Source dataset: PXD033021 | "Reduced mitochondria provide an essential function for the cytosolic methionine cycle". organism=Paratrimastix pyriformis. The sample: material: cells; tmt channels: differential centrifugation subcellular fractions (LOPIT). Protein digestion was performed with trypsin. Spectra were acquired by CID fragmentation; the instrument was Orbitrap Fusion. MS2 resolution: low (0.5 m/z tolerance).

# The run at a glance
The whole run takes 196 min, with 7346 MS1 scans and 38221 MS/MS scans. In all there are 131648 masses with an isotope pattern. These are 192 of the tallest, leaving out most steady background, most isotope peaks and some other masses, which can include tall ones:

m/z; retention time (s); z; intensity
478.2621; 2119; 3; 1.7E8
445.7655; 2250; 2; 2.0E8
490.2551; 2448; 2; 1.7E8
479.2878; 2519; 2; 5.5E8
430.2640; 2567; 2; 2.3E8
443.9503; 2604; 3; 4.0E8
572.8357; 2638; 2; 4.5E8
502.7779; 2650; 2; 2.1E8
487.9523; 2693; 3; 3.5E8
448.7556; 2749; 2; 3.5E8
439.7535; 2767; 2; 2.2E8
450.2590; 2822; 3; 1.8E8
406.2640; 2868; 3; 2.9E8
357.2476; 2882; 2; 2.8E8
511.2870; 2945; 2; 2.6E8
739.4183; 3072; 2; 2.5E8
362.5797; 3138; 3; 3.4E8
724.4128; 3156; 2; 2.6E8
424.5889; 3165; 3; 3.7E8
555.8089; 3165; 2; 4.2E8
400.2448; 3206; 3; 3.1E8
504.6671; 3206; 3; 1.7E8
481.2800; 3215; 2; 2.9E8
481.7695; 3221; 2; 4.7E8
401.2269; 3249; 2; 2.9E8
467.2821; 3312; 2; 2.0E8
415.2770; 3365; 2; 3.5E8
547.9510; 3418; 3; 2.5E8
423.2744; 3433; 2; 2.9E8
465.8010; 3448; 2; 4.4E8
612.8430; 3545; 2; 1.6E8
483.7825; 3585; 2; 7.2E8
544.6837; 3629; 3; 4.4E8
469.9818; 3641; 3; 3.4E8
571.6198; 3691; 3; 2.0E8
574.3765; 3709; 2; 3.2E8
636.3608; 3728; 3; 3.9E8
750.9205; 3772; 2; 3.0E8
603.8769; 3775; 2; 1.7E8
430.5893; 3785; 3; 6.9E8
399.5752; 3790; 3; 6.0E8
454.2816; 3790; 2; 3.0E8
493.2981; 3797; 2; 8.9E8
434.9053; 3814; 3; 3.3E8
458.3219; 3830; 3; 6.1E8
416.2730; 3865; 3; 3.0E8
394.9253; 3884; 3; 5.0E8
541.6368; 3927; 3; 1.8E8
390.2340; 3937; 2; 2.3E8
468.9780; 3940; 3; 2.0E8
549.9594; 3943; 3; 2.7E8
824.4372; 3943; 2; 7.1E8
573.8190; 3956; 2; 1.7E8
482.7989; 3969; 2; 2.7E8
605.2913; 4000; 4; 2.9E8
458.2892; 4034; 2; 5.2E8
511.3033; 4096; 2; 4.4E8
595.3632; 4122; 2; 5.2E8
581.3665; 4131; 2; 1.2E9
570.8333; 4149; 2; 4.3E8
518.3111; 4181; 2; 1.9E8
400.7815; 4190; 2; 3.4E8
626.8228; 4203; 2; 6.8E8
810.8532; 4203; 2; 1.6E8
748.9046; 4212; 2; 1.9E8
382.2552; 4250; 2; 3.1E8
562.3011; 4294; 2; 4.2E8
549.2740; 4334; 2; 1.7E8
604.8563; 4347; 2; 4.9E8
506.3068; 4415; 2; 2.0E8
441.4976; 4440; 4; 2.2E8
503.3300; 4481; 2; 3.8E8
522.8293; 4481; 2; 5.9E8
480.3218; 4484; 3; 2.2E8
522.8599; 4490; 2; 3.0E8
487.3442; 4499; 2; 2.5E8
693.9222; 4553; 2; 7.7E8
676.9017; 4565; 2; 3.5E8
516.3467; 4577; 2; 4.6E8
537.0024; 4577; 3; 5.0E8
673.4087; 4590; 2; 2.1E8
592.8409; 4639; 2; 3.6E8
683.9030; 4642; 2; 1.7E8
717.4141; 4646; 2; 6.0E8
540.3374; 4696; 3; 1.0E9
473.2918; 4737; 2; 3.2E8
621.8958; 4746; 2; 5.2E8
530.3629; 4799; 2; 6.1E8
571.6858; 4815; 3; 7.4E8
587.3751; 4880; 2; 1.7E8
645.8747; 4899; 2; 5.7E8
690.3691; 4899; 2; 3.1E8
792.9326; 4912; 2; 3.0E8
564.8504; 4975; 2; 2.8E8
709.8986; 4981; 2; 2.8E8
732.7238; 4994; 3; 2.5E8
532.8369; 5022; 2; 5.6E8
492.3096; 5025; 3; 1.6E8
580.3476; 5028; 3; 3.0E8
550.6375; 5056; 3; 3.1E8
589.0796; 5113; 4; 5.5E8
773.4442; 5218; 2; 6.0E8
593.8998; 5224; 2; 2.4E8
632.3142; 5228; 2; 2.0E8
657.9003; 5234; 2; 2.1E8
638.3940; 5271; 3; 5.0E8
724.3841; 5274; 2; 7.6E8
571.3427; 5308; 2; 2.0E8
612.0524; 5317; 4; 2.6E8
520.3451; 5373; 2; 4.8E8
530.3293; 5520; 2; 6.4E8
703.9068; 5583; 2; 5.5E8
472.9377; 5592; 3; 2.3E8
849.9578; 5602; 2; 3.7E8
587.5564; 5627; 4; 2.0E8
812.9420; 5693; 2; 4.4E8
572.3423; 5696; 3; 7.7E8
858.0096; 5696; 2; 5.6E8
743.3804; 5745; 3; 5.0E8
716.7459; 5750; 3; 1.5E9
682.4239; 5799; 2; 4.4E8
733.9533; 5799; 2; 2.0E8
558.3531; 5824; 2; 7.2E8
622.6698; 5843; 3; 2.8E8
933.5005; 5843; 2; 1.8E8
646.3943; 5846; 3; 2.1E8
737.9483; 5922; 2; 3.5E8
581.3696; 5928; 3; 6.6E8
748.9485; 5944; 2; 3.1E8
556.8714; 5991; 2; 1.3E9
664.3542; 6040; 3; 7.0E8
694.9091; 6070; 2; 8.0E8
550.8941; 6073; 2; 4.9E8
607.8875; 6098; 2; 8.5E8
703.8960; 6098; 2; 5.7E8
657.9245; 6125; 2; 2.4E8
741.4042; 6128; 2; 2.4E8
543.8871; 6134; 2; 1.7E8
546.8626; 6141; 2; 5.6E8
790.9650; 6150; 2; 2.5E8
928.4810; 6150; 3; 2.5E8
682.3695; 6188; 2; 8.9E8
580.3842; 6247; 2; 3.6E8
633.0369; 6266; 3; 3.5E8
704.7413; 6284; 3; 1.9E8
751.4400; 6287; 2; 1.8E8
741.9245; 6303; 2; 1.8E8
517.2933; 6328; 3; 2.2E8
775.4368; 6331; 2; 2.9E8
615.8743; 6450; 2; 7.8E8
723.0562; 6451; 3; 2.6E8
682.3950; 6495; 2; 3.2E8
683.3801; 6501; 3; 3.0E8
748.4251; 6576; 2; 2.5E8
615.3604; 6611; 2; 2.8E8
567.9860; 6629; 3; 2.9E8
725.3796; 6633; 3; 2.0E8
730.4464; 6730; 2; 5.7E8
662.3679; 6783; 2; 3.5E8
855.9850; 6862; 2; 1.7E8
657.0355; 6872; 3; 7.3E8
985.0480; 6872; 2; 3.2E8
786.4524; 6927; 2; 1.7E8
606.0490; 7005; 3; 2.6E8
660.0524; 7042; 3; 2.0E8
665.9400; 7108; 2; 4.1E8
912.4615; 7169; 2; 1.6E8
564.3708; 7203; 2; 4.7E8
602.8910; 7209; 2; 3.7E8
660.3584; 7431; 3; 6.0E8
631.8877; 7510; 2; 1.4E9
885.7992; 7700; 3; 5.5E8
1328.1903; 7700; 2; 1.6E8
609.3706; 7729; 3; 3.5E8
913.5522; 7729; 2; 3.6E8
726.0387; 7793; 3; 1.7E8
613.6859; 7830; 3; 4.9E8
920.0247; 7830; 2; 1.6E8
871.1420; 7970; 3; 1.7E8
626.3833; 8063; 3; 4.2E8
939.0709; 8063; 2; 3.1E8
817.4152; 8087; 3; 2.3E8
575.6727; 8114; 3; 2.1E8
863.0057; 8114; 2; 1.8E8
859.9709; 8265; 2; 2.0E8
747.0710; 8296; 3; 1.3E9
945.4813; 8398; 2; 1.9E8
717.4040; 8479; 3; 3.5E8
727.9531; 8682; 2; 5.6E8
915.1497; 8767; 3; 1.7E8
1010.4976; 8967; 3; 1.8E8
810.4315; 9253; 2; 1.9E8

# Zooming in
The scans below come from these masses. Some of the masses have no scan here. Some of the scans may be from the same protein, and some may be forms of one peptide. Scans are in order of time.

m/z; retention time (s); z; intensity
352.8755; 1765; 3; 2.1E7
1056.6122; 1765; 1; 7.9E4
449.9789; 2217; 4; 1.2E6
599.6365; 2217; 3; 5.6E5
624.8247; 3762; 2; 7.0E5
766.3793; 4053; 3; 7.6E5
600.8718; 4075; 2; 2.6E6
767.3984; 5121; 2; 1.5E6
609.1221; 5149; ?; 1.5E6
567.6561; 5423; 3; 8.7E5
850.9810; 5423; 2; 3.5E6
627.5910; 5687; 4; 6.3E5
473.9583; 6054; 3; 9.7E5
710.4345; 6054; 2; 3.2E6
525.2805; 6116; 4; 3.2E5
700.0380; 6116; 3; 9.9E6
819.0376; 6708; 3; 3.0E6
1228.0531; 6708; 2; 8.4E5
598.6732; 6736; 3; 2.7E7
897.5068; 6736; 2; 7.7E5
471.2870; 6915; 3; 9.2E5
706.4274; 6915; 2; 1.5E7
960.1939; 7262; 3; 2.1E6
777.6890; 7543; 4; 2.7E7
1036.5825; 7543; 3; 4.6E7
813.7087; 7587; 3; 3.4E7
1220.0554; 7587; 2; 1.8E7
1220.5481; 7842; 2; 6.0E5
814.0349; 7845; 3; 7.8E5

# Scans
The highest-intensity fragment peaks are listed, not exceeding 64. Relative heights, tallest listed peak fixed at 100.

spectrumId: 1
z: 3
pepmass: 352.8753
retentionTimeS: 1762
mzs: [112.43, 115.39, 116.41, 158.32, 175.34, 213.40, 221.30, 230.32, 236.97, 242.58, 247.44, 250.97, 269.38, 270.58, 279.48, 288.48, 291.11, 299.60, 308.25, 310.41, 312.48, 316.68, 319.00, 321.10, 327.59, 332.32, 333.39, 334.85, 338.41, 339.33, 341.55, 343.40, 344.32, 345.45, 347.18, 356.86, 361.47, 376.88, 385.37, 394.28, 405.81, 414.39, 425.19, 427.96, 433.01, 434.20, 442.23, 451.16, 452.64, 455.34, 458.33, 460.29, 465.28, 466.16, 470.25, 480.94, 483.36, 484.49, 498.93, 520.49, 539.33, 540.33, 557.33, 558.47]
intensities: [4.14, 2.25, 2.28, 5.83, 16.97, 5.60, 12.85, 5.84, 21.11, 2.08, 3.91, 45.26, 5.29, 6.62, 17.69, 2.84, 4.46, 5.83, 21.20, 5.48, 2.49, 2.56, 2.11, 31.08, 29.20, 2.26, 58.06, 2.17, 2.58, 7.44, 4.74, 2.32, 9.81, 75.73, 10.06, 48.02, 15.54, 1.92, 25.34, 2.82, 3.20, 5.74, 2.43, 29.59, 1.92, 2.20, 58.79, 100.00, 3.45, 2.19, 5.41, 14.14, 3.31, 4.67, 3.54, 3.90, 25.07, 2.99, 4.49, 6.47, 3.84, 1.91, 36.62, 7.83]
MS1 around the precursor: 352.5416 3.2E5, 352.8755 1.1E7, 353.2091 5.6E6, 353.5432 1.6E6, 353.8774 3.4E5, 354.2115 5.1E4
Likeliest peptide: [+229.1629]-NRPDGLR (very high)
Fragment ions: 175.34 y1, 345.45 y3, 460.29 y4, 557.33 y5, 279.48 y5^2, 344.32 b1, 250.97 b2^2, 356.86 b4^2, 385.37 b5^2, 442.23 b6^2, 483.36 b2-17, 347.18 precursor-18^3, 484.49 b2-17 M+1, 558.47 y5 M+1

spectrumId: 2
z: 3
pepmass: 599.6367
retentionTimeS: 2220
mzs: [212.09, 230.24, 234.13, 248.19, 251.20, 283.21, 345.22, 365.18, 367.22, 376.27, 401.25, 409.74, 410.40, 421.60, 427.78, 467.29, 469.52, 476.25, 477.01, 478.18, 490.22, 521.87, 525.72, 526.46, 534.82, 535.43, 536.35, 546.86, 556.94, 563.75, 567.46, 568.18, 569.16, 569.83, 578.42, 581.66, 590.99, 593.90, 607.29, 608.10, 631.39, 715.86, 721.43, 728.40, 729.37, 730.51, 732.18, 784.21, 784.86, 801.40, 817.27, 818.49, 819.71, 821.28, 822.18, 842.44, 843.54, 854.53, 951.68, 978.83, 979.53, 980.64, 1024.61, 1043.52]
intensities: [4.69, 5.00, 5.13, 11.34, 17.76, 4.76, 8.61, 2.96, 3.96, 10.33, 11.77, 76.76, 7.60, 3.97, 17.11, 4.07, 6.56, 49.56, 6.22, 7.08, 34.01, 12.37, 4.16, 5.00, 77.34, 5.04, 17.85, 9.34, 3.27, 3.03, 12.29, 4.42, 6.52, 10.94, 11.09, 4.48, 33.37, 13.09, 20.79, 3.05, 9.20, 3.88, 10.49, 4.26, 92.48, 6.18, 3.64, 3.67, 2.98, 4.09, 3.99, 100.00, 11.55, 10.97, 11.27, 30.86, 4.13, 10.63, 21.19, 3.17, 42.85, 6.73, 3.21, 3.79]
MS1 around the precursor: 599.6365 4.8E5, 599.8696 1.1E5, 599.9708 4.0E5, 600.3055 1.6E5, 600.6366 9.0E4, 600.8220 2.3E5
Likeliest peptide: [+229.1629]-HSC[+57.0215]DLHPNAC[+57.0215]K[+229.1629] (very high)
Fragment ions: 376.27 y1, 536.35 y2, 607.29 y3, 721.43 y4, 818.49 y5, 409.74 y5^2, 534.82 y7^2, 715.86 y10^2, 367.22 b1, 729.37 b4, 365.18 b4^2, 842.44 b5, 979.53 b6, 490.22 b6^2, 631.39 b9^2, 801.40 y5-17, 593.90 precursor-18^3, 608.10 y3 M+1, 730.51 b4 M+1, 843.54 b5 M+1, 980.64 b6 M+1

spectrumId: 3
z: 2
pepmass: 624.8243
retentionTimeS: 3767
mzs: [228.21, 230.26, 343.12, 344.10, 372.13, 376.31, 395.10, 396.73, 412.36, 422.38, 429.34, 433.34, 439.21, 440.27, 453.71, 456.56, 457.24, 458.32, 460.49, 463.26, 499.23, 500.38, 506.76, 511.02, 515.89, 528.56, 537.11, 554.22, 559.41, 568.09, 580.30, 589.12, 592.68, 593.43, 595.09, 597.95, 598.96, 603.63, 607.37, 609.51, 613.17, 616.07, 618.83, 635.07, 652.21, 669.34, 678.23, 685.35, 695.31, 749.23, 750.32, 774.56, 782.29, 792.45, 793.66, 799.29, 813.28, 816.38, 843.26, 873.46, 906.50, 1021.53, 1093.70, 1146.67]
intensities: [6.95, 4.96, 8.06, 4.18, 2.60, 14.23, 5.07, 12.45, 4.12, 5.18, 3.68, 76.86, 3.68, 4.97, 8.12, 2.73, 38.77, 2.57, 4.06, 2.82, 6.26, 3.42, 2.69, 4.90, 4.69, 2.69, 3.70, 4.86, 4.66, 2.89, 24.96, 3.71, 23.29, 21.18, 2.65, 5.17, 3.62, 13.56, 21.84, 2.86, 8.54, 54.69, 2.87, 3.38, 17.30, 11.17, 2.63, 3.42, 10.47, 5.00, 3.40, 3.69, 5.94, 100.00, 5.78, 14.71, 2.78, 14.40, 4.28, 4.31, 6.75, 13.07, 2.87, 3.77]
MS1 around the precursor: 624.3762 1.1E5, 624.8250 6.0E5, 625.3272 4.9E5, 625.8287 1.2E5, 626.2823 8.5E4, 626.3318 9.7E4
Likeliest peptide: LNDNPDFGK[+229.1629] (very high)
Fragment ions: 376.31 y1, 433.34 y2, 580.30 y3, 695.31 y4, 792.45 y5, 396.73 y5^2, 906.50 y6, 453.71 y6^2, 1021.53 y7, 228.21 b2, 343.12 b3, 457.24 b4, 554.22 b5, 669.34 b6, 816.38 b7, 873.46 b8, 439.21 b4-18, 440.27 b4-17, 652.21 b6-17, 799.29 b7-17, 616.07 precursor-18^2, 458.32 b4 M+1

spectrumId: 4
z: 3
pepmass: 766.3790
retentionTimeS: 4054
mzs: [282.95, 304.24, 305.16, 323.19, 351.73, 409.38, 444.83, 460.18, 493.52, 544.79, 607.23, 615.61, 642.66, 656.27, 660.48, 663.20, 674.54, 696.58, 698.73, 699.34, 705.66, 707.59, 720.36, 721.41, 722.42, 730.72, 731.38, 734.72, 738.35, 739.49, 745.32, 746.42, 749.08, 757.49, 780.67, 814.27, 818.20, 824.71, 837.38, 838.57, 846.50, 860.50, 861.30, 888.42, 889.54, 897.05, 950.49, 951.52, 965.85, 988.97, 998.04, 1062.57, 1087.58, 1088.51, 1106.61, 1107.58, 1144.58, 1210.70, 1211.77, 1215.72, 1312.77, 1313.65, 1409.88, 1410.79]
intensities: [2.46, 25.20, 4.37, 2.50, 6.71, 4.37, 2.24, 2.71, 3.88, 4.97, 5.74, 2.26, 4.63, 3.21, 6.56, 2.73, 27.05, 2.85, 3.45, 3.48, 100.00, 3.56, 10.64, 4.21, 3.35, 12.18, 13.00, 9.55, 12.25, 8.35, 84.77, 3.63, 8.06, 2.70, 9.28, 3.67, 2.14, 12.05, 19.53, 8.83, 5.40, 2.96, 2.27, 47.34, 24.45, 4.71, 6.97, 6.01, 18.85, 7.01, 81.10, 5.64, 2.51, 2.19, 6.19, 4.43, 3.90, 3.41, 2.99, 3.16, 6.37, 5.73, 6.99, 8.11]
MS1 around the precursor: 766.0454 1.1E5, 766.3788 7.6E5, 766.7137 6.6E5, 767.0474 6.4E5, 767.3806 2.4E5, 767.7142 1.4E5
Likeliest peptide: [+229.1629]-ANM[+15.9949]TGPAPPAGHLVMTSDER (very high)
Fragment ions: 304.24 y2, 607.23 y5, 738.35 y6, 837.38 y7, 950.49 y8, 1087.58 y9, 1144.58 y10, 1215.72 y11, 1312.77 y12, 705.66 y13^2, 720.36 b5, 888.42 b7, 1210.70 b11, 674.54 b12^2, 730.72 b13^2, 780.67 b14^2, 721.41 b5 M+1, 838.57 y7 M+1, 889.54 b7 M+1, 1088.51 y9 M+1, 1211.77 b11 M+1, 1313.65 y12 M+1

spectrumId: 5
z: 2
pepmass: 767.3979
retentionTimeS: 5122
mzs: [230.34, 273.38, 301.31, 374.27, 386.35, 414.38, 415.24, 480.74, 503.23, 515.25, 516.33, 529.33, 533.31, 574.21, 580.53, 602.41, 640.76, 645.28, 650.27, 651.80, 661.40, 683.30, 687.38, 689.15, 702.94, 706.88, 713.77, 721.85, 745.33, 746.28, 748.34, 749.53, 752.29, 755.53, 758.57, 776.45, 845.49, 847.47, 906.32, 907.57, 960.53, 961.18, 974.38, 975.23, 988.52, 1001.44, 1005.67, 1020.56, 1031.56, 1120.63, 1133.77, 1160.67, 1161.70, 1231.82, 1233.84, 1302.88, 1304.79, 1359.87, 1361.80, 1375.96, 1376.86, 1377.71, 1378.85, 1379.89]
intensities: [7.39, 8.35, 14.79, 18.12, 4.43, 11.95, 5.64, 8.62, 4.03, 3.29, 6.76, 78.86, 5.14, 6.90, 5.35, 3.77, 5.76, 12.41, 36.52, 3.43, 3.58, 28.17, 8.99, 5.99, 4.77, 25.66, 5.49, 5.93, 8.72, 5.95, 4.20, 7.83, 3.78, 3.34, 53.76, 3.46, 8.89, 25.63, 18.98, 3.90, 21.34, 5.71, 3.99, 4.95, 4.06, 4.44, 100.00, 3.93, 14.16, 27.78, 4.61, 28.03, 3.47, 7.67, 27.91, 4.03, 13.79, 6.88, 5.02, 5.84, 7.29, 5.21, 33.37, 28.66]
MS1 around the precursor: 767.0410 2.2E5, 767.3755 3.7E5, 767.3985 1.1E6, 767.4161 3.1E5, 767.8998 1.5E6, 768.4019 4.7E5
Likeliest peptide: [+229.1629]-AIDC[+57.0215]SAIAEAAGR (very high)
Fragment ions: 374.27 y4, 687.38 y7, 845.49 y9, 1005.67 y10, 1120.63 y11, 1233.84 y12, 301.31 b1, 414.38 b2, 529.33 b3, 776.45 b5, 847.47 b6, 960.53 b7, 1031.56 b8, 1160.67 b9, 1231.82 b10, 1359.87 b12, 988.52 y10-17, 273.38 a1, 386.35 a2, 661.40 a4, 1161.70 b9 M+1

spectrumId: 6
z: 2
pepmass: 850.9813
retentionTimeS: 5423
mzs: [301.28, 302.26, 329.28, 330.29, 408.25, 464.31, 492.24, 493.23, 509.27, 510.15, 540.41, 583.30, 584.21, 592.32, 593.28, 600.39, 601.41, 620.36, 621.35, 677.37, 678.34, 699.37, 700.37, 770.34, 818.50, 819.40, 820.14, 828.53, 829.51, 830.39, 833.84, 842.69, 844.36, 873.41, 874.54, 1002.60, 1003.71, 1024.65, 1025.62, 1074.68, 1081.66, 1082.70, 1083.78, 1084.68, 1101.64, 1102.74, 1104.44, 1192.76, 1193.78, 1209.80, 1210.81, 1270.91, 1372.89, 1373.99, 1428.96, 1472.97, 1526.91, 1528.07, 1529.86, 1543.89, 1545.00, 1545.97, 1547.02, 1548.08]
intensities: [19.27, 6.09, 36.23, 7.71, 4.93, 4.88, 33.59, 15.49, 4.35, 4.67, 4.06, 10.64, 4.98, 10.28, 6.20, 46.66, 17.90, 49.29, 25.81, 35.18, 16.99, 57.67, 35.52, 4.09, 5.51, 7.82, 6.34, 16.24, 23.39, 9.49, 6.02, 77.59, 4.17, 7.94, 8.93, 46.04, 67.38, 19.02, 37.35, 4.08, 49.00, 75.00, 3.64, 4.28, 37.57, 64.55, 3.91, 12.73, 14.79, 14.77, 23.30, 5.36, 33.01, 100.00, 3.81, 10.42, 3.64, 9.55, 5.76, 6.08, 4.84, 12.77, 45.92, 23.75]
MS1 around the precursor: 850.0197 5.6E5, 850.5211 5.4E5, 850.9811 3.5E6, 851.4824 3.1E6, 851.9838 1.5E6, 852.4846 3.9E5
Likeliest peptide: [+229.1629]-VYQGPVEVPAGTVR (very high)
Fragment ions: 600.39 y6, 699.37 y7, 828.53 y8, 1024.65 y10, 1081.66 y11, 1209.80 y12, 1372.89 y13, 329.28 b1, 492.24 b2, 620.36 b3, 677.37 b4, 873.41 b6, 1002.60 b7, 1101.64 b8, 1526.91 b13, 583.30 y6-17, 1192.76 y12-17, 1084.68 b8-17, 301.28 a1, 592.32 a3, 584.21 y6-17 M+1, 601.41 y6 M+1, 621.35 b3 M+1, 678.34 b4 M+1

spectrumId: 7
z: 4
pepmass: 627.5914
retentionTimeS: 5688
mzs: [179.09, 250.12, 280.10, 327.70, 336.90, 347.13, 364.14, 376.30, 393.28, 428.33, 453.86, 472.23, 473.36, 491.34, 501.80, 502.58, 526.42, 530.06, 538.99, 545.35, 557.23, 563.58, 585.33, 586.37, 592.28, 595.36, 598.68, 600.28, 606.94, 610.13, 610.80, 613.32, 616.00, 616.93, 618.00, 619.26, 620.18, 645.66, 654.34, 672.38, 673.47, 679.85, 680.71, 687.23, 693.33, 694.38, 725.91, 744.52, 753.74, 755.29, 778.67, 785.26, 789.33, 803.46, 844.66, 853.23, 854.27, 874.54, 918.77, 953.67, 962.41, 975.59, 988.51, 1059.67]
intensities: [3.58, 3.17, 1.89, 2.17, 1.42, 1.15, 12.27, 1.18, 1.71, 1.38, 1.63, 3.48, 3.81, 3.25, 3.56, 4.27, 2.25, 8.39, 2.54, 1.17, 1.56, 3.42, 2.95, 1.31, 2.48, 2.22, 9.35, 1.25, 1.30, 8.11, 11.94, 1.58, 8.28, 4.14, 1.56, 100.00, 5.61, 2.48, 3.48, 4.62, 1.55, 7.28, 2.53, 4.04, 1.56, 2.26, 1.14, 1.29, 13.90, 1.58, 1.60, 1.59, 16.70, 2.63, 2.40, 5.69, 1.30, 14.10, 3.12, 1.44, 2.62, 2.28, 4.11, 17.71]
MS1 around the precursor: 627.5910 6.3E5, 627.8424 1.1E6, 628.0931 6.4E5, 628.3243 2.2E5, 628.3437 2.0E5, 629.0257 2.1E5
Likeliest peptide: [+229.1629]-NQLSMQAFYHLC[+57.0215]K[+229.1629]PGVR (very high)
Fragment ions: 473.36 y6^2, 530.06 y7^2, 598.68 y8^2, 679.85 y9^2, 753.74 y10^2, 789.33 y11^2, 918.77 y13^2, 472.23 b2, 585.33 b3, 672.38 b4, 803.46 b5, 654.34 b4-18, 586.37 b3 M+1, 673.47 b4 M+1

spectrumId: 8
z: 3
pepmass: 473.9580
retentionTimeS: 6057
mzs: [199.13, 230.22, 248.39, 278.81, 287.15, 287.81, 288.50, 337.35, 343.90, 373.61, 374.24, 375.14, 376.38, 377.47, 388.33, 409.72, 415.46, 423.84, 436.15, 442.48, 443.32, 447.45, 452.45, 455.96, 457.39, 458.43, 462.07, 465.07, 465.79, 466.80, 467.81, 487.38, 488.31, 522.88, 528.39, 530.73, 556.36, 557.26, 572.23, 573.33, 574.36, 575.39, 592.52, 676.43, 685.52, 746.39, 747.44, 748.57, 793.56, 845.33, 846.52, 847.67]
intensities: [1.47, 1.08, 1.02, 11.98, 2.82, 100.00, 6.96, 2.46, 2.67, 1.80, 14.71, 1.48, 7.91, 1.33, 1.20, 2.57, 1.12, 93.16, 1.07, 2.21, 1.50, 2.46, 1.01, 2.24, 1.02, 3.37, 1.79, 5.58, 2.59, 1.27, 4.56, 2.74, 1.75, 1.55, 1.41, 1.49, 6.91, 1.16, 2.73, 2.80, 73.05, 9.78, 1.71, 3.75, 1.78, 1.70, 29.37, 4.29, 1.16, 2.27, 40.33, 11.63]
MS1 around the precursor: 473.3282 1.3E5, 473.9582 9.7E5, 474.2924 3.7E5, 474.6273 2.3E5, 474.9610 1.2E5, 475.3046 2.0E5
Likeliest peptide: [+229.1629]-FLGEAVPTK[+229.1629] (very high)
Fragment ions: 376.38 y1, 574.36 y3, 287.81 y3^2, 337.35 y4^2, 465.79 y7^2, 676.43 b4, 747.44 b5, 374.24 b5^2, 846.52 b6, 423.84 b6^2, 556.36 y3-18, 278.81 y3-18^2, 377.47 y1 M+1, 557.26 y3-18 M+1, 575.39 y3 M+1, 748.57 b5 M+1, 847.67 b6 M+1

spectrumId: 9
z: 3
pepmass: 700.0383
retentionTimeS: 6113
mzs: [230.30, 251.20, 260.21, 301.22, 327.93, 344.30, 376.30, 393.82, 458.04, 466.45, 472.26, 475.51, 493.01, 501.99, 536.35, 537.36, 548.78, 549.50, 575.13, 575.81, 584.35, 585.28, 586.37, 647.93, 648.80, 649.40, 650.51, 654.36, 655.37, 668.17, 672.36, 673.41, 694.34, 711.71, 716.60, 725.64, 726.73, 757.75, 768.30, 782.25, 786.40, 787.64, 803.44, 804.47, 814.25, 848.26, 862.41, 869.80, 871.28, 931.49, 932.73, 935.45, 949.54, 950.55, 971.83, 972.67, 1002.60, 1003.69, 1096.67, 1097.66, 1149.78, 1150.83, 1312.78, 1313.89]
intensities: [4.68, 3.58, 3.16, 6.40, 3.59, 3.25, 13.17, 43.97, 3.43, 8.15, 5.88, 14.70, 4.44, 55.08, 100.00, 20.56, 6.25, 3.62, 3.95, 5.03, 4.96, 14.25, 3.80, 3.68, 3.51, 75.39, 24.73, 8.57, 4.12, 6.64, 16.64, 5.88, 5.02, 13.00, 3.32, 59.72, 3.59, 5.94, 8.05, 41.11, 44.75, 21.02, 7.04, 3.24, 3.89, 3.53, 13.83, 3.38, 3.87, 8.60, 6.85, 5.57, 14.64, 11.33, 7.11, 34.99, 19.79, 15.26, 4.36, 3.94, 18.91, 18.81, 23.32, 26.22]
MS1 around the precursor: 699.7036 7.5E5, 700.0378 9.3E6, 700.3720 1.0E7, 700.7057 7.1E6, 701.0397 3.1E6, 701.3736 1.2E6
Relative to scan 7, this peptide measures about 409.24 Da lighter. Shared peaks include scan 7's b2, b3, b4 and b5. Shifted by that mass, divided by the ion's charge: that scan's y8^2 to 393.82 (y4^2 here), y9^2 to 475.51 (y5^2 here), y10^2 to 548.78 (y6^2 here), y11^2 to 584.35 (y7^2 here).
Likeliest peptide: [+229.1629]-NQLSMQAFYHLC[+57.0215]K[+229.1629] (very high)
Fragment ions: 376.30 y1, 536.35 y2, 649.40 y3, 786.40 y4, 393.82 y4^2, 949.54 y5, 475.51 y5^2, 1096.67 y6, 548.78 y6^2, 584.35 y7^2, 757.75 y10^2, 814.25 y11^2, 344.30 b1, 472.26 b2, 585.28 b3, 672.36 b4, 803.44 b5, 931.49 b6, 466.45 b6^2, 1002.60 b7, 501.99 b7^2, 1149.78 b8, 1312.78 b9, 725.64 b10^2, 782.25 b11^2, 862.41 b12^2, 654.36 b4-18, 694.34 precursor-18^3, 537.36 y2 M+1, 586.37 b3 M+1, 650.51 y3 M+1, 673.41 b4 M+1, 804.47 b5 M+1, 950.55 y5 M+1, 1003.69 b7 M+1

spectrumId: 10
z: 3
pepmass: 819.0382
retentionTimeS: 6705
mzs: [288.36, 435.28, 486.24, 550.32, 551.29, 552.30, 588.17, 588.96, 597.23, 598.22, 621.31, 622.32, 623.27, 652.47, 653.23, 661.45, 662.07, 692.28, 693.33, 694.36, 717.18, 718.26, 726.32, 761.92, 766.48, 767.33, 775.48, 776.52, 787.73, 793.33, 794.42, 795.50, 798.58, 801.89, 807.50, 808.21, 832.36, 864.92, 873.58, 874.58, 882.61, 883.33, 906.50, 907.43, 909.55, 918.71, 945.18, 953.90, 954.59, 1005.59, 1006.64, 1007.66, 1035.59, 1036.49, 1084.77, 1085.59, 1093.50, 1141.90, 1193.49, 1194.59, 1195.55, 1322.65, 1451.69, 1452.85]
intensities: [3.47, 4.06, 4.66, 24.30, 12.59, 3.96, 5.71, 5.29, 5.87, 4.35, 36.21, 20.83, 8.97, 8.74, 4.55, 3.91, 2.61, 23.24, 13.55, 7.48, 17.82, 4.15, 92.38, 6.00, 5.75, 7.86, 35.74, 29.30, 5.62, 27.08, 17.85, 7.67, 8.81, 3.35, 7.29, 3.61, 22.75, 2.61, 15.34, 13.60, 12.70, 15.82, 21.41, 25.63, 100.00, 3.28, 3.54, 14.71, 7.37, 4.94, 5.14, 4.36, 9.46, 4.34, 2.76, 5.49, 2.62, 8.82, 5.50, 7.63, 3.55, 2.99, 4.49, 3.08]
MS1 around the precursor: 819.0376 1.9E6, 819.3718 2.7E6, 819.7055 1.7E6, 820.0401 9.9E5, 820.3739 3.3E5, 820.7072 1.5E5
Likeliest peptide: [+229.1629]-SEDDDDEGTQEVLTAADM[+15.9949]LR (very high)
Fragment ions: 288.36 y2, 435.28 y3, 550.32 y4, 621.31 y5, 692.28 y6, 793.33 y7, 906.50 y8, 1035.59 b7, 1193.49 b9, 661.45 b10^2, 832.36 b13^2, 882.61 b14^2, 953.90 b16^2, 1084.77 b18^2, 652.47 b10-18^2, 873.58 b14-18^2, 775.48 y14^2 or b12^2, 693.33 y6 M+1, 794.42 y7 M+1, 1036.49 b7 M+1

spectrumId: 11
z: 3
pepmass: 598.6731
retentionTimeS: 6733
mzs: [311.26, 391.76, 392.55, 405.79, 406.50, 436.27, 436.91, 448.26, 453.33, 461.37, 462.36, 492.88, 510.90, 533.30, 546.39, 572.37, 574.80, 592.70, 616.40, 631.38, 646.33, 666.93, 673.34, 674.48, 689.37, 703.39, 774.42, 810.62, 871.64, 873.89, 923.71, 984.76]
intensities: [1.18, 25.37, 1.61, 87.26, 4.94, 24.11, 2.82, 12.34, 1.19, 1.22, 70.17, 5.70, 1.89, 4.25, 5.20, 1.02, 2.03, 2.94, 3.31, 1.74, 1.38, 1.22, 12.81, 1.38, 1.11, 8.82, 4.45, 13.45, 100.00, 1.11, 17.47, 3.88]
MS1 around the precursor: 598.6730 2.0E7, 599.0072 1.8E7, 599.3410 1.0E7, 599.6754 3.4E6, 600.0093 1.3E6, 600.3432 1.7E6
Likeliest peptide: [+229.1629]-C[+57.0215]LLGHLPAGIATWR (very high)
Fragment ions: 462.36 y3, 533.30 y4, 703.39 y6, 774.42 y7, 871.64 y8, 436.27 y8^2, 984.76 y9, 492.88 y9^2, 616.40 b3, 673.34 b4, 405.79 b5^2, 923.71 b6, 546.39 b8^2, 574.80 b9^2, 810.62 b13^2 or b5, 592.70 precursor-18^3, 674.48 b4 M+1

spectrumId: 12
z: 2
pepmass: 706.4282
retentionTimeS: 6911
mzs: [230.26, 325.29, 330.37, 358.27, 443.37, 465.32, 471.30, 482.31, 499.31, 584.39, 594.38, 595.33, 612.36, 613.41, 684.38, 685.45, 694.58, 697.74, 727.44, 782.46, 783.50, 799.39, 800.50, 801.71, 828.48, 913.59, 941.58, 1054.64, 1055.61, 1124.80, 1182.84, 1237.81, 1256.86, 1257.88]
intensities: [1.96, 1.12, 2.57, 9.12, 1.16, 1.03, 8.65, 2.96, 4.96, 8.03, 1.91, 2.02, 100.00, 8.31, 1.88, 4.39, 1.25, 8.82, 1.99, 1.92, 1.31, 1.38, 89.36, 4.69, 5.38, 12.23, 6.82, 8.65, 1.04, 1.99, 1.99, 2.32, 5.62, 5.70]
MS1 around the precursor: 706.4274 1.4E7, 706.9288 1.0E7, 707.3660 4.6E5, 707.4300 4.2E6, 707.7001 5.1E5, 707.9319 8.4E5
Likeliest peptide: [+229.1629]-QLLTDLPNLR (very high)
Fragment ions: 499.31 y4, 612.36 y5, 828.48 y7, 941.58 y8, 1054.64 y9, 358.27 b1, 471.30 b2, 584.39 b3, 685.45 b4, 800.50 b5, 913.59 b6, 1237.81 b9, 482.31 y4-17, 595.33 y5-17, 782.46 b5-18, 330.37 a1, 443.37 a2, 697.74 precursor-18^2, 613.41 y5 M+1, 1055.61 y9 M+1

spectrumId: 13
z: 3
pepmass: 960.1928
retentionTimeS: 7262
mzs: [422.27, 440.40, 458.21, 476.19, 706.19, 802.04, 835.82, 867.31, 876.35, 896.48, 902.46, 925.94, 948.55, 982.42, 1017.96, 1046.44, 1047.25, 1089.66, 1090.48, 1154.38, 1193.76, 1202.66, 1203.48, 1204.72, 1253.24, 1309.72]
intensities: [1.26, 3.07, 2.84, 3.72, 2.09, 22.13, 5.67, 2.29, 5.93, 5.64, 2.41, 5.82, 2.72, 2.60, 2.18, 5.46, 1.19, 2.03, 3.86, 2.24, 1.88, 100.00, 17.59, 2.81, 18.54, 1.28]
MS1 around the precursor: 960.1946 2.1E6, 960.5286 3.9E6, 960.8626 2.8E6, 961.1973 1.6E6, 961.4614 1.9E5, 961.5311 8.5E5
Likeliest peptide: SSSLTPQSGAIVGGLLATRPDVVSAPIER (high)
Fragment ions: 706.19 y13^2, 876.35 y17^2, 982.42 y19^2, 1017.96 y20^2, 1089.66 y22^2, 1202.66 y24^2, 802.04 y24^3, 902.46 y27^3, 476.19 b5, 458.21 b5-18

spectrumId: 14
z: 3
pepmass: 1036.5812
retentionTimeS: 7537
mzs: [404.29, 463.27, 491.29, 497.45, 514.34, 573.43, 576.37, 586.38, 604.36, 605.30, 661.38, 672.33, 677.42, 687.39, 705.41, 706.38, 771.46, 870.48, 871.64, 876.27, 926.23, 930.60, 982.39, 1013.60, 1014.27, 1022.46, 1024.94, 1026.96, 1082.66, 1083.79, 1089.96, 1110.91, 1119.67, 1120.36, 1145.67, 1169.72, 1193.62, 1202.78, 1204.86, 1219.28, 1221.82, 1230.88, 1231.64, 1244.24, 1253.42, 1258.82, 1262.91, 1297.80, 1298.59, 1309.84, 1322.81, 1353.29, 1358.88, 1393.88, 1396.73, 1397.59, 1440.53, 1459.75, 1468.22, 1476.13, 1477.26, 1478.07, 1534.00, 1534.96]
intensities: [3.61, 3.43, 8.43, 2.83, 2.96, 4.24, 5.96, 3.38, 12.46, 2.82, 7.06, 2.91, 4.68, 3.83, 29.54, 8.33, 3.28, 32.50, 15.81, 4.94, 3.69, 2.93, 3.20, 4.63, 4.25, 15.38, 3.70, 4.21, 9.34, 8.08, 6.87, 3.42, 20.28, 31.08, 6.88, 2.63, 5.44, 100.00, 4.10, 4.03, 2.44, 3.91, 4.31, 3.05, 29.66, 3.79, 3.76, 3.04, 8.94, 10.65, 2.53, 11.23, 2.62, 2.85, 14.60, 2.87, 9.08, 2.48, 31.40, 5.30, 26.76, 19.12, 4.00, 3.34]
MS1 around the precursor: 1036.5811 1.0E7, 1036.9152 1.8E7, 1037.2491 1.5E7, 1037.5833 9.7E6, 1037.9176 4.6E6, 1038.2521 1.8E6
Likeliest peptide: [+229.1629]-SSSLTPQSGAIVGGLLATRPDVVSAPIER (very high)
Fragment ions: 514.34 y4, 672.33 y6, 771.46 y7, 870.48 y8, 1082.66 y10, 404.29 b2, 491.29 b3, 604.36 b4, 705.41 b5, 930.60 b7, 1145.67 b10, 1258.82 b11, 1013.60 b19^2, 1119.67 b21^2, 1297.80 b25^2, 1322.81 y12-17, 586.38 b4-18, 687.39 b5-18, 463.27 a3, 576.37 a4, 677.42 a5, 1396.73 b13-18 or y28^2, 605.30 b4 M+1, 706.38 b5 M+1, 871.64 y8 M+1, 1083.79 y10 M+1

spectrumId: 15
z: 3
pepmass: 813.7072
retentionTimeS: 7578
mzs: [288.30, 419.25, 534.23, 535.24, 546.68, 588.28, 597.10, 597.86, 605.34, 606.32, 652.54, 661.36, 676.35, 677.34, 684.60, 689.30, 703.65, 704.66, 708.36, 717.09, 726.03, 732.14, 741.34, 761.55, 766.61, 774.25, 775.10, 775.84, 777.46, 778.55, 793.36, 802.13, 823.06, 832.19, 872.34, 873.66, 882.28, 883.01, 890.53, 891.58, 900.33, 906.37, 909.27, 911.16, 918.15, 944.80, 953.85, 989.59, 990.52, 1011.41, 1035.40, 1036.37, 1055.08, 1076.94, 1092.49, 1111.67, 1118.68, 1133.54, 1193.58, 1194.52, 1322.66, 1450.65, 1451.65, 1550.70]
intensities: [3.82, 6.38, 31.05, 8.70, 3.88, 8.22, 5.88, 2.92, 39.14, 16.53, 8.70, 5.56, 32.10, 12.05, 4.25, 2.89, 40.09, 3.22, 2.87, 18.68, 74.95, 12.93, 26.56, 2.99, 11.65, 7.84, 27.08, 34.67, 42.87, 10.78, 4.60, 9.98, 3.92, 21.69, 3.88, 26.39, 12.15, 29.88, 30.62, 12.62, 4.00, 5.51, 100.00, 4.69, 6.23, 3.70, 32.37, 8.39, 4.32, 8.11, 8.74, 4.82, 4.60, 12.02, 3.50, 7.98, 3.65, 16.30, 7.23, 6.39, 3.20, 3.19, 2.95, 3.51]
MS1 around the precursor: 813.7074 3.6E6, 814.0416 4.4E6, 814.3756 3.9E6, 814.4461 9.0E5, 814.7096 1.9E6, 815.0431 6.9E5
Relative to scan 10, this peptide measures about 15.99 Da lighter. The peaks in common include that scan's b7, b9, b10^2, b13^2, b16^2 and y2. Shifted by that mass, divided by the ion's charge: that scan's b18^2 to 1076.94, y3 to 419.25, y4 to 534.23, y5 to 605.34, y7 to 777.46.
Likeliest peptide: [+229.1629]-SEDDDDEGTQEVLTAADMLR (very high)
Fragment ions: 288.30 y2, 419.25 y3, 534.23 y4, 605.34 y5, 777.46 y7, 890.53 y8, 989.59 y9, 1118.68 y10, 906.37 b6, 1035.40 b7, 1092.49 b8, 1193.58 b9, 661.36 b10^2, 1450.65 b11, 726.03 b11^2, 832.19 b13^2, 918.15 b15^2, 953.85 b16^2, 1011.41 b17^2, 1076.94 b18^2, 588.28 y5-17, 652.54 b10-18^2, 717.09 b11-18^2, 766.61 b12-18^2, 823.06 b13-18^2, 909.27 b15-18^2, 676.35 y6 or b4, 873.66 b14-18^2 or y16-18^2, 882.28 b14^2 or y16^2, 535.24 y4 M+1, 606.32 y5 M+1, 778.55 y7 M+1, 891.58 y8 M+1, 990.52 y9 M+1, 1036.37 b7 M+1, 1194.52 b9 M+1, 1451.65 b11 M+1

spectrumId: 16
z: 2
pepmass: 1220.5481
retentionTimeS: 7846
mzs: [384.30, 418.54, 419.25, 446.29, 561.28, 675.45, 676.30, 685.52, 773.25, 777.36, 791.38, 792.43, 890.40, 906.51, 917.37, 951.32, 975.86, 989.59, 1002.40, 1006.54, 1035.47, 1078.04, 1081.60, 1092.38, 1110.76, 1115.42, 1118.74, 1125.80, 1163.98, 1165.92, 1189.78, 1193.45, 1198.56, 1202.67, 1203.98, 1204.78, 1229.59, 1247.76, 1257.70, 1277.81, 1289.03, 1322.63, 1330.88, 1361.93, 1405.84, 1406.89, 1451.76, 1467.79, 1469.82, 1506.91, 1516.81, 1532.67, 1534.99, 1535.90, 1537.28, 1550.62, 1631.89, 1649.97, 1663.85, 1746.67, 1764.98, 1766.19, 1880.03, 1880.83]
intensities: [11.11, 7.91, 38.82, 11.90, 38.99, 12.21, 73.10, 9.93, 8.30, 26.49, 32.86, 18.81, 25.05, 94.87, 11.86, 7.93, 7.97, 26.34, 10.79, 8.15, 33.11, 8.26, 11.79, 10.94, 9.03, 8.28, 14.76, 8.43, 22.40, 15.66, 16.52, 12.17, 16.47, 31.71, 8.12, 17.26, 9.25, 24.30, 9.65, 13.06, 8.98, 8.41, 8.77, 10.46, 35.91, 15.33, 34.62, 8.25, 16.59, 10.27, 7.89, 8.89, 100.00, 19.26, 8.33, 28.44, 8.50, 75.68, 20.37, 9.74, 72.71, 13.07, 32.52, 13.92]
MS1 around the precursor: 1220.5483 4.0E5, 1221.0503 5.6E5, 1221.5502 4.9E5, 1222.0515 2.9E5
Compared with scan 15, the neutral mass is about 0.98 Da heavier. The peaks in common include scan 15's b7, b8, b9, y3, y7, y8, y9 and y10.
Likeliest peptide: [+229.1629]-SEDDDDEGTQ[+0.9840]EVLTAADMLR (very high)
Fragment ions: 419.25 y3, 777.36 y7, 890.40 y8, 989.59 y9, 1118.74 y10, 1247.76 y11, 1405.84 y13, 1534.99 y14, 1649.97 y15, 1764.98 y16, 1880.03 y17, 446.29 b2, 561.28 b3, 791.38 b5, 906.51 b6, 1035.47 b7, 1092.38 b8, 1193.45 b9, 1322.63 b10, 1451.76 b11, 1550.62 b12, 1663.85 b13, 1516.81 y14-18, 1631.89 y15-18, 773.25 b5-18, 1532.67 b12-18, 418.54 a2, 676.30 b4 or y6, 792.43 b5 M+1, 1406.89 y13 M+1, 1535.90 y14 M+1

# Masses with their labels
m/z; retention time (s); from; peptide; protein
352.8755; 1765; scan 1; [+229.1629]-NRPDGLR; Ubiquitinconjugating enzyme subfamily protein (A0ABQ8UK41)
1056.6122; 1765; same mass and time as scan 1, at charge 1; [+229.1629]-NRPDGLR; Ubiquitinconjugating enzyme subfamily protein (A0ABQ8UK41)
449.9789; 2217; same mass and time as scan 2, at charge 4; [+229.1629]-HSC[+57.0215]DLHPNAC[+57.0215]K[+229.1629]; Ubiquitinconjugating enzyme subfamily protein (A0ABQ8UK41)
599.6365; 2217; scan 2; [+229.1629]-HSC[+57.0215]DLHPNAC[+57.0215]K[+229.1629]; Ubiquitinconjugating enzyme subfamily protein (A0ABQ8UK41)
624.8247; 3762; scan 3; LNDNPDFGK[+229.1629]; Ubiquitinconjugating enzyme subfamily protein (A0ABQ8UK41)
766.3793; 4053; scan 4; [+229.1629]-ANM[+15.9949]TGPAPPAGHLVMTSDER; Ubiquitinconjugating enzyme subfamily protein (A0ABQ8UK41)
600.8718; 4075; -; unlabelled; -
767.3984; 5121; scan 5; [+229.1629]-AIDC[+57.0215]SAIAEAAGR; Ubiquitinconjugating enzyme subfamily protein (A0ABQ8UK41)
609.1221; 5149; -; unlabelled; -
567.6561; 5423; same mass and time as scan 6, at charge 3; [+229.1629]-VYQGPVEVPAGTVR; Ubiquitinconjugating enzyme subfamily protein (A0ABQ8UK41)
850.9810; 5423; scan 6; [+229.1629]-VYQGPVEVPAGTVR; Ubiquitinconjugating enzyme subfamily protein (A0ABQ8UK41)
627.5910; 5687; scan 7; [+229.1629]-NQLSMQAFYHLC[+57.0215]K[+229.1629]PGVR; Ubiquitinconjugating enzyme subfamily protein (A0ABQ8UK41)
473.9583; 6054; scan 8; [+229.1629]-FLGEAVPTK[+229.1629]; Ubiquitinconjugating enzyme subfamily protein (A0ABQ8UK41)
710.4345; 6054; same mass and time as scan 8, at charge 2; [+229.1629]-FLGEAVPTK[+229.1629]; Ubiquitinconjugating enzyme subfamily protein (A0ABQ8UK41)
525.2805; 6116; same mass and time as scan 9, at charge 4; [+229.1629]-NQLSMQAFYHLC[+57.0215]K[+229.1629]; Ubiquitinconjugating enzyme subfamily protein (A0ABQ8UK41)
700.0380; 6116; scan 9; [+229.1629]-NQLSMQAFYHLC[+57.0215]K[+229.1629]; Ubiquitinconjugating enzyme subfamily protein (A0ABQ8UK41)
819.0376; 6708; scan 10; [+229.1629]-SEDDDDEGTQEVLTAADM[+15.9949]LR; Ubiquitinconjugating enzyme subfamily protein (A0ABQ8UK41)
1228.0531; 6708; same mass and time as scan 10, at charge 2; [+229.1629]-SEDDDDEGTQEVLTAADM[+15.9949]LR; Ubiquitinconjugating enzyme subfamily protein (A0ABQ8UK41)
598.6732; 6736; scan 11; [+229.1629]-C[+57.0215]LLGHLPAGIATWR; Ubiquitinconjugating enzyme subfamily protein (A0ABQ8UK41)
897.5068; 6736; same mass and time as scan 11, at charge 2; [+229.1629]-C[+57.0215]LLGHLPAGIATWR; Ubiquitinconjugating enzyme subfamily protein (A0ABQ8UK41)
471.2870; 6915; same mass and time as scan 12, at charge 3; [+229.1629]-QLLTDLPNLR; Ubiquitinconjugating enzyme subfamily protein (A0ABQ8UK41)
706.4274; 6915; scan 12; [+229.1629]-QLLTDLPNLR; Ubiquitinconjugating enzyme subfamily protein (A0ABQ8UK41)
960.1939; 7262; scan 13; SSSLTPQSGAIVGGLLATRPDVVSAPIER; Ubiquitinconjugating enzyme subfamily protein (A0ABQ8UK41)
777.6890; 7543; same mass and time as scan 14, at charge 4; [+229.1629]-SSSLTPQSGAIVGGLLATRPDVVSAPIER; Ubiquitinconjugating enzyme subfamily protein (A0ABQ8UK41)
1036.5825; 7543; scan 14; [+229.1629]-SSSLTPQSGAIVGGLLATRPDVVSAPIER; Ubiquitinconjugating enzyme subfamily protein (A0ABQ8UK41)
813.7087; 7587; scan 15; [+229.1629]-SEDDDDEGTQEVLTAADMLR; Ubiquitinconjugating enzyme subfamily protein (A0ABQ8UK41)
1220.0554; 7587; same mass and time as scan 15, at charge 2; [+229.1629]-SEDDDDEGTQEVLTAADMLR; Ubiquitinconjugating enzyme subfamily protein (A0ABQ8UK41)
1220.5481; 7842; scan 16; [+229.1629]-SEDDDDEGTQ[+0.9840]EVLTAADMLR; Ubiquitinconjugating enzyme subfamily protein (A0ABQ8UK41)
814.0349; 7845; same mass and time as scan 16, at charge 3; [+229.1629]-SEDDDDEGTQ[+0.9840]EVLTAADMLR; Ubiquitinconjugating enzyme subfamily protein (A0ABQ8UK41)

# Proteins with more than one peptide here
- Scans 1, 2, 3, 4, 5, 6, 7, 8, 9, 10, 11, 12, 13, 14, 15 and 16: 13 peptides of Ubiquitinconjugating enzyme subfamily protein (PAPYR_6789, A0ABQ8UK41). These scans cover residues 500-508, 578-591, 597-610, 661-680, 717-725, 759-768, 775-785, 793-799, 914-926, 1010-1026, 1058-1077 and 1089-1117 of its 1479 residues.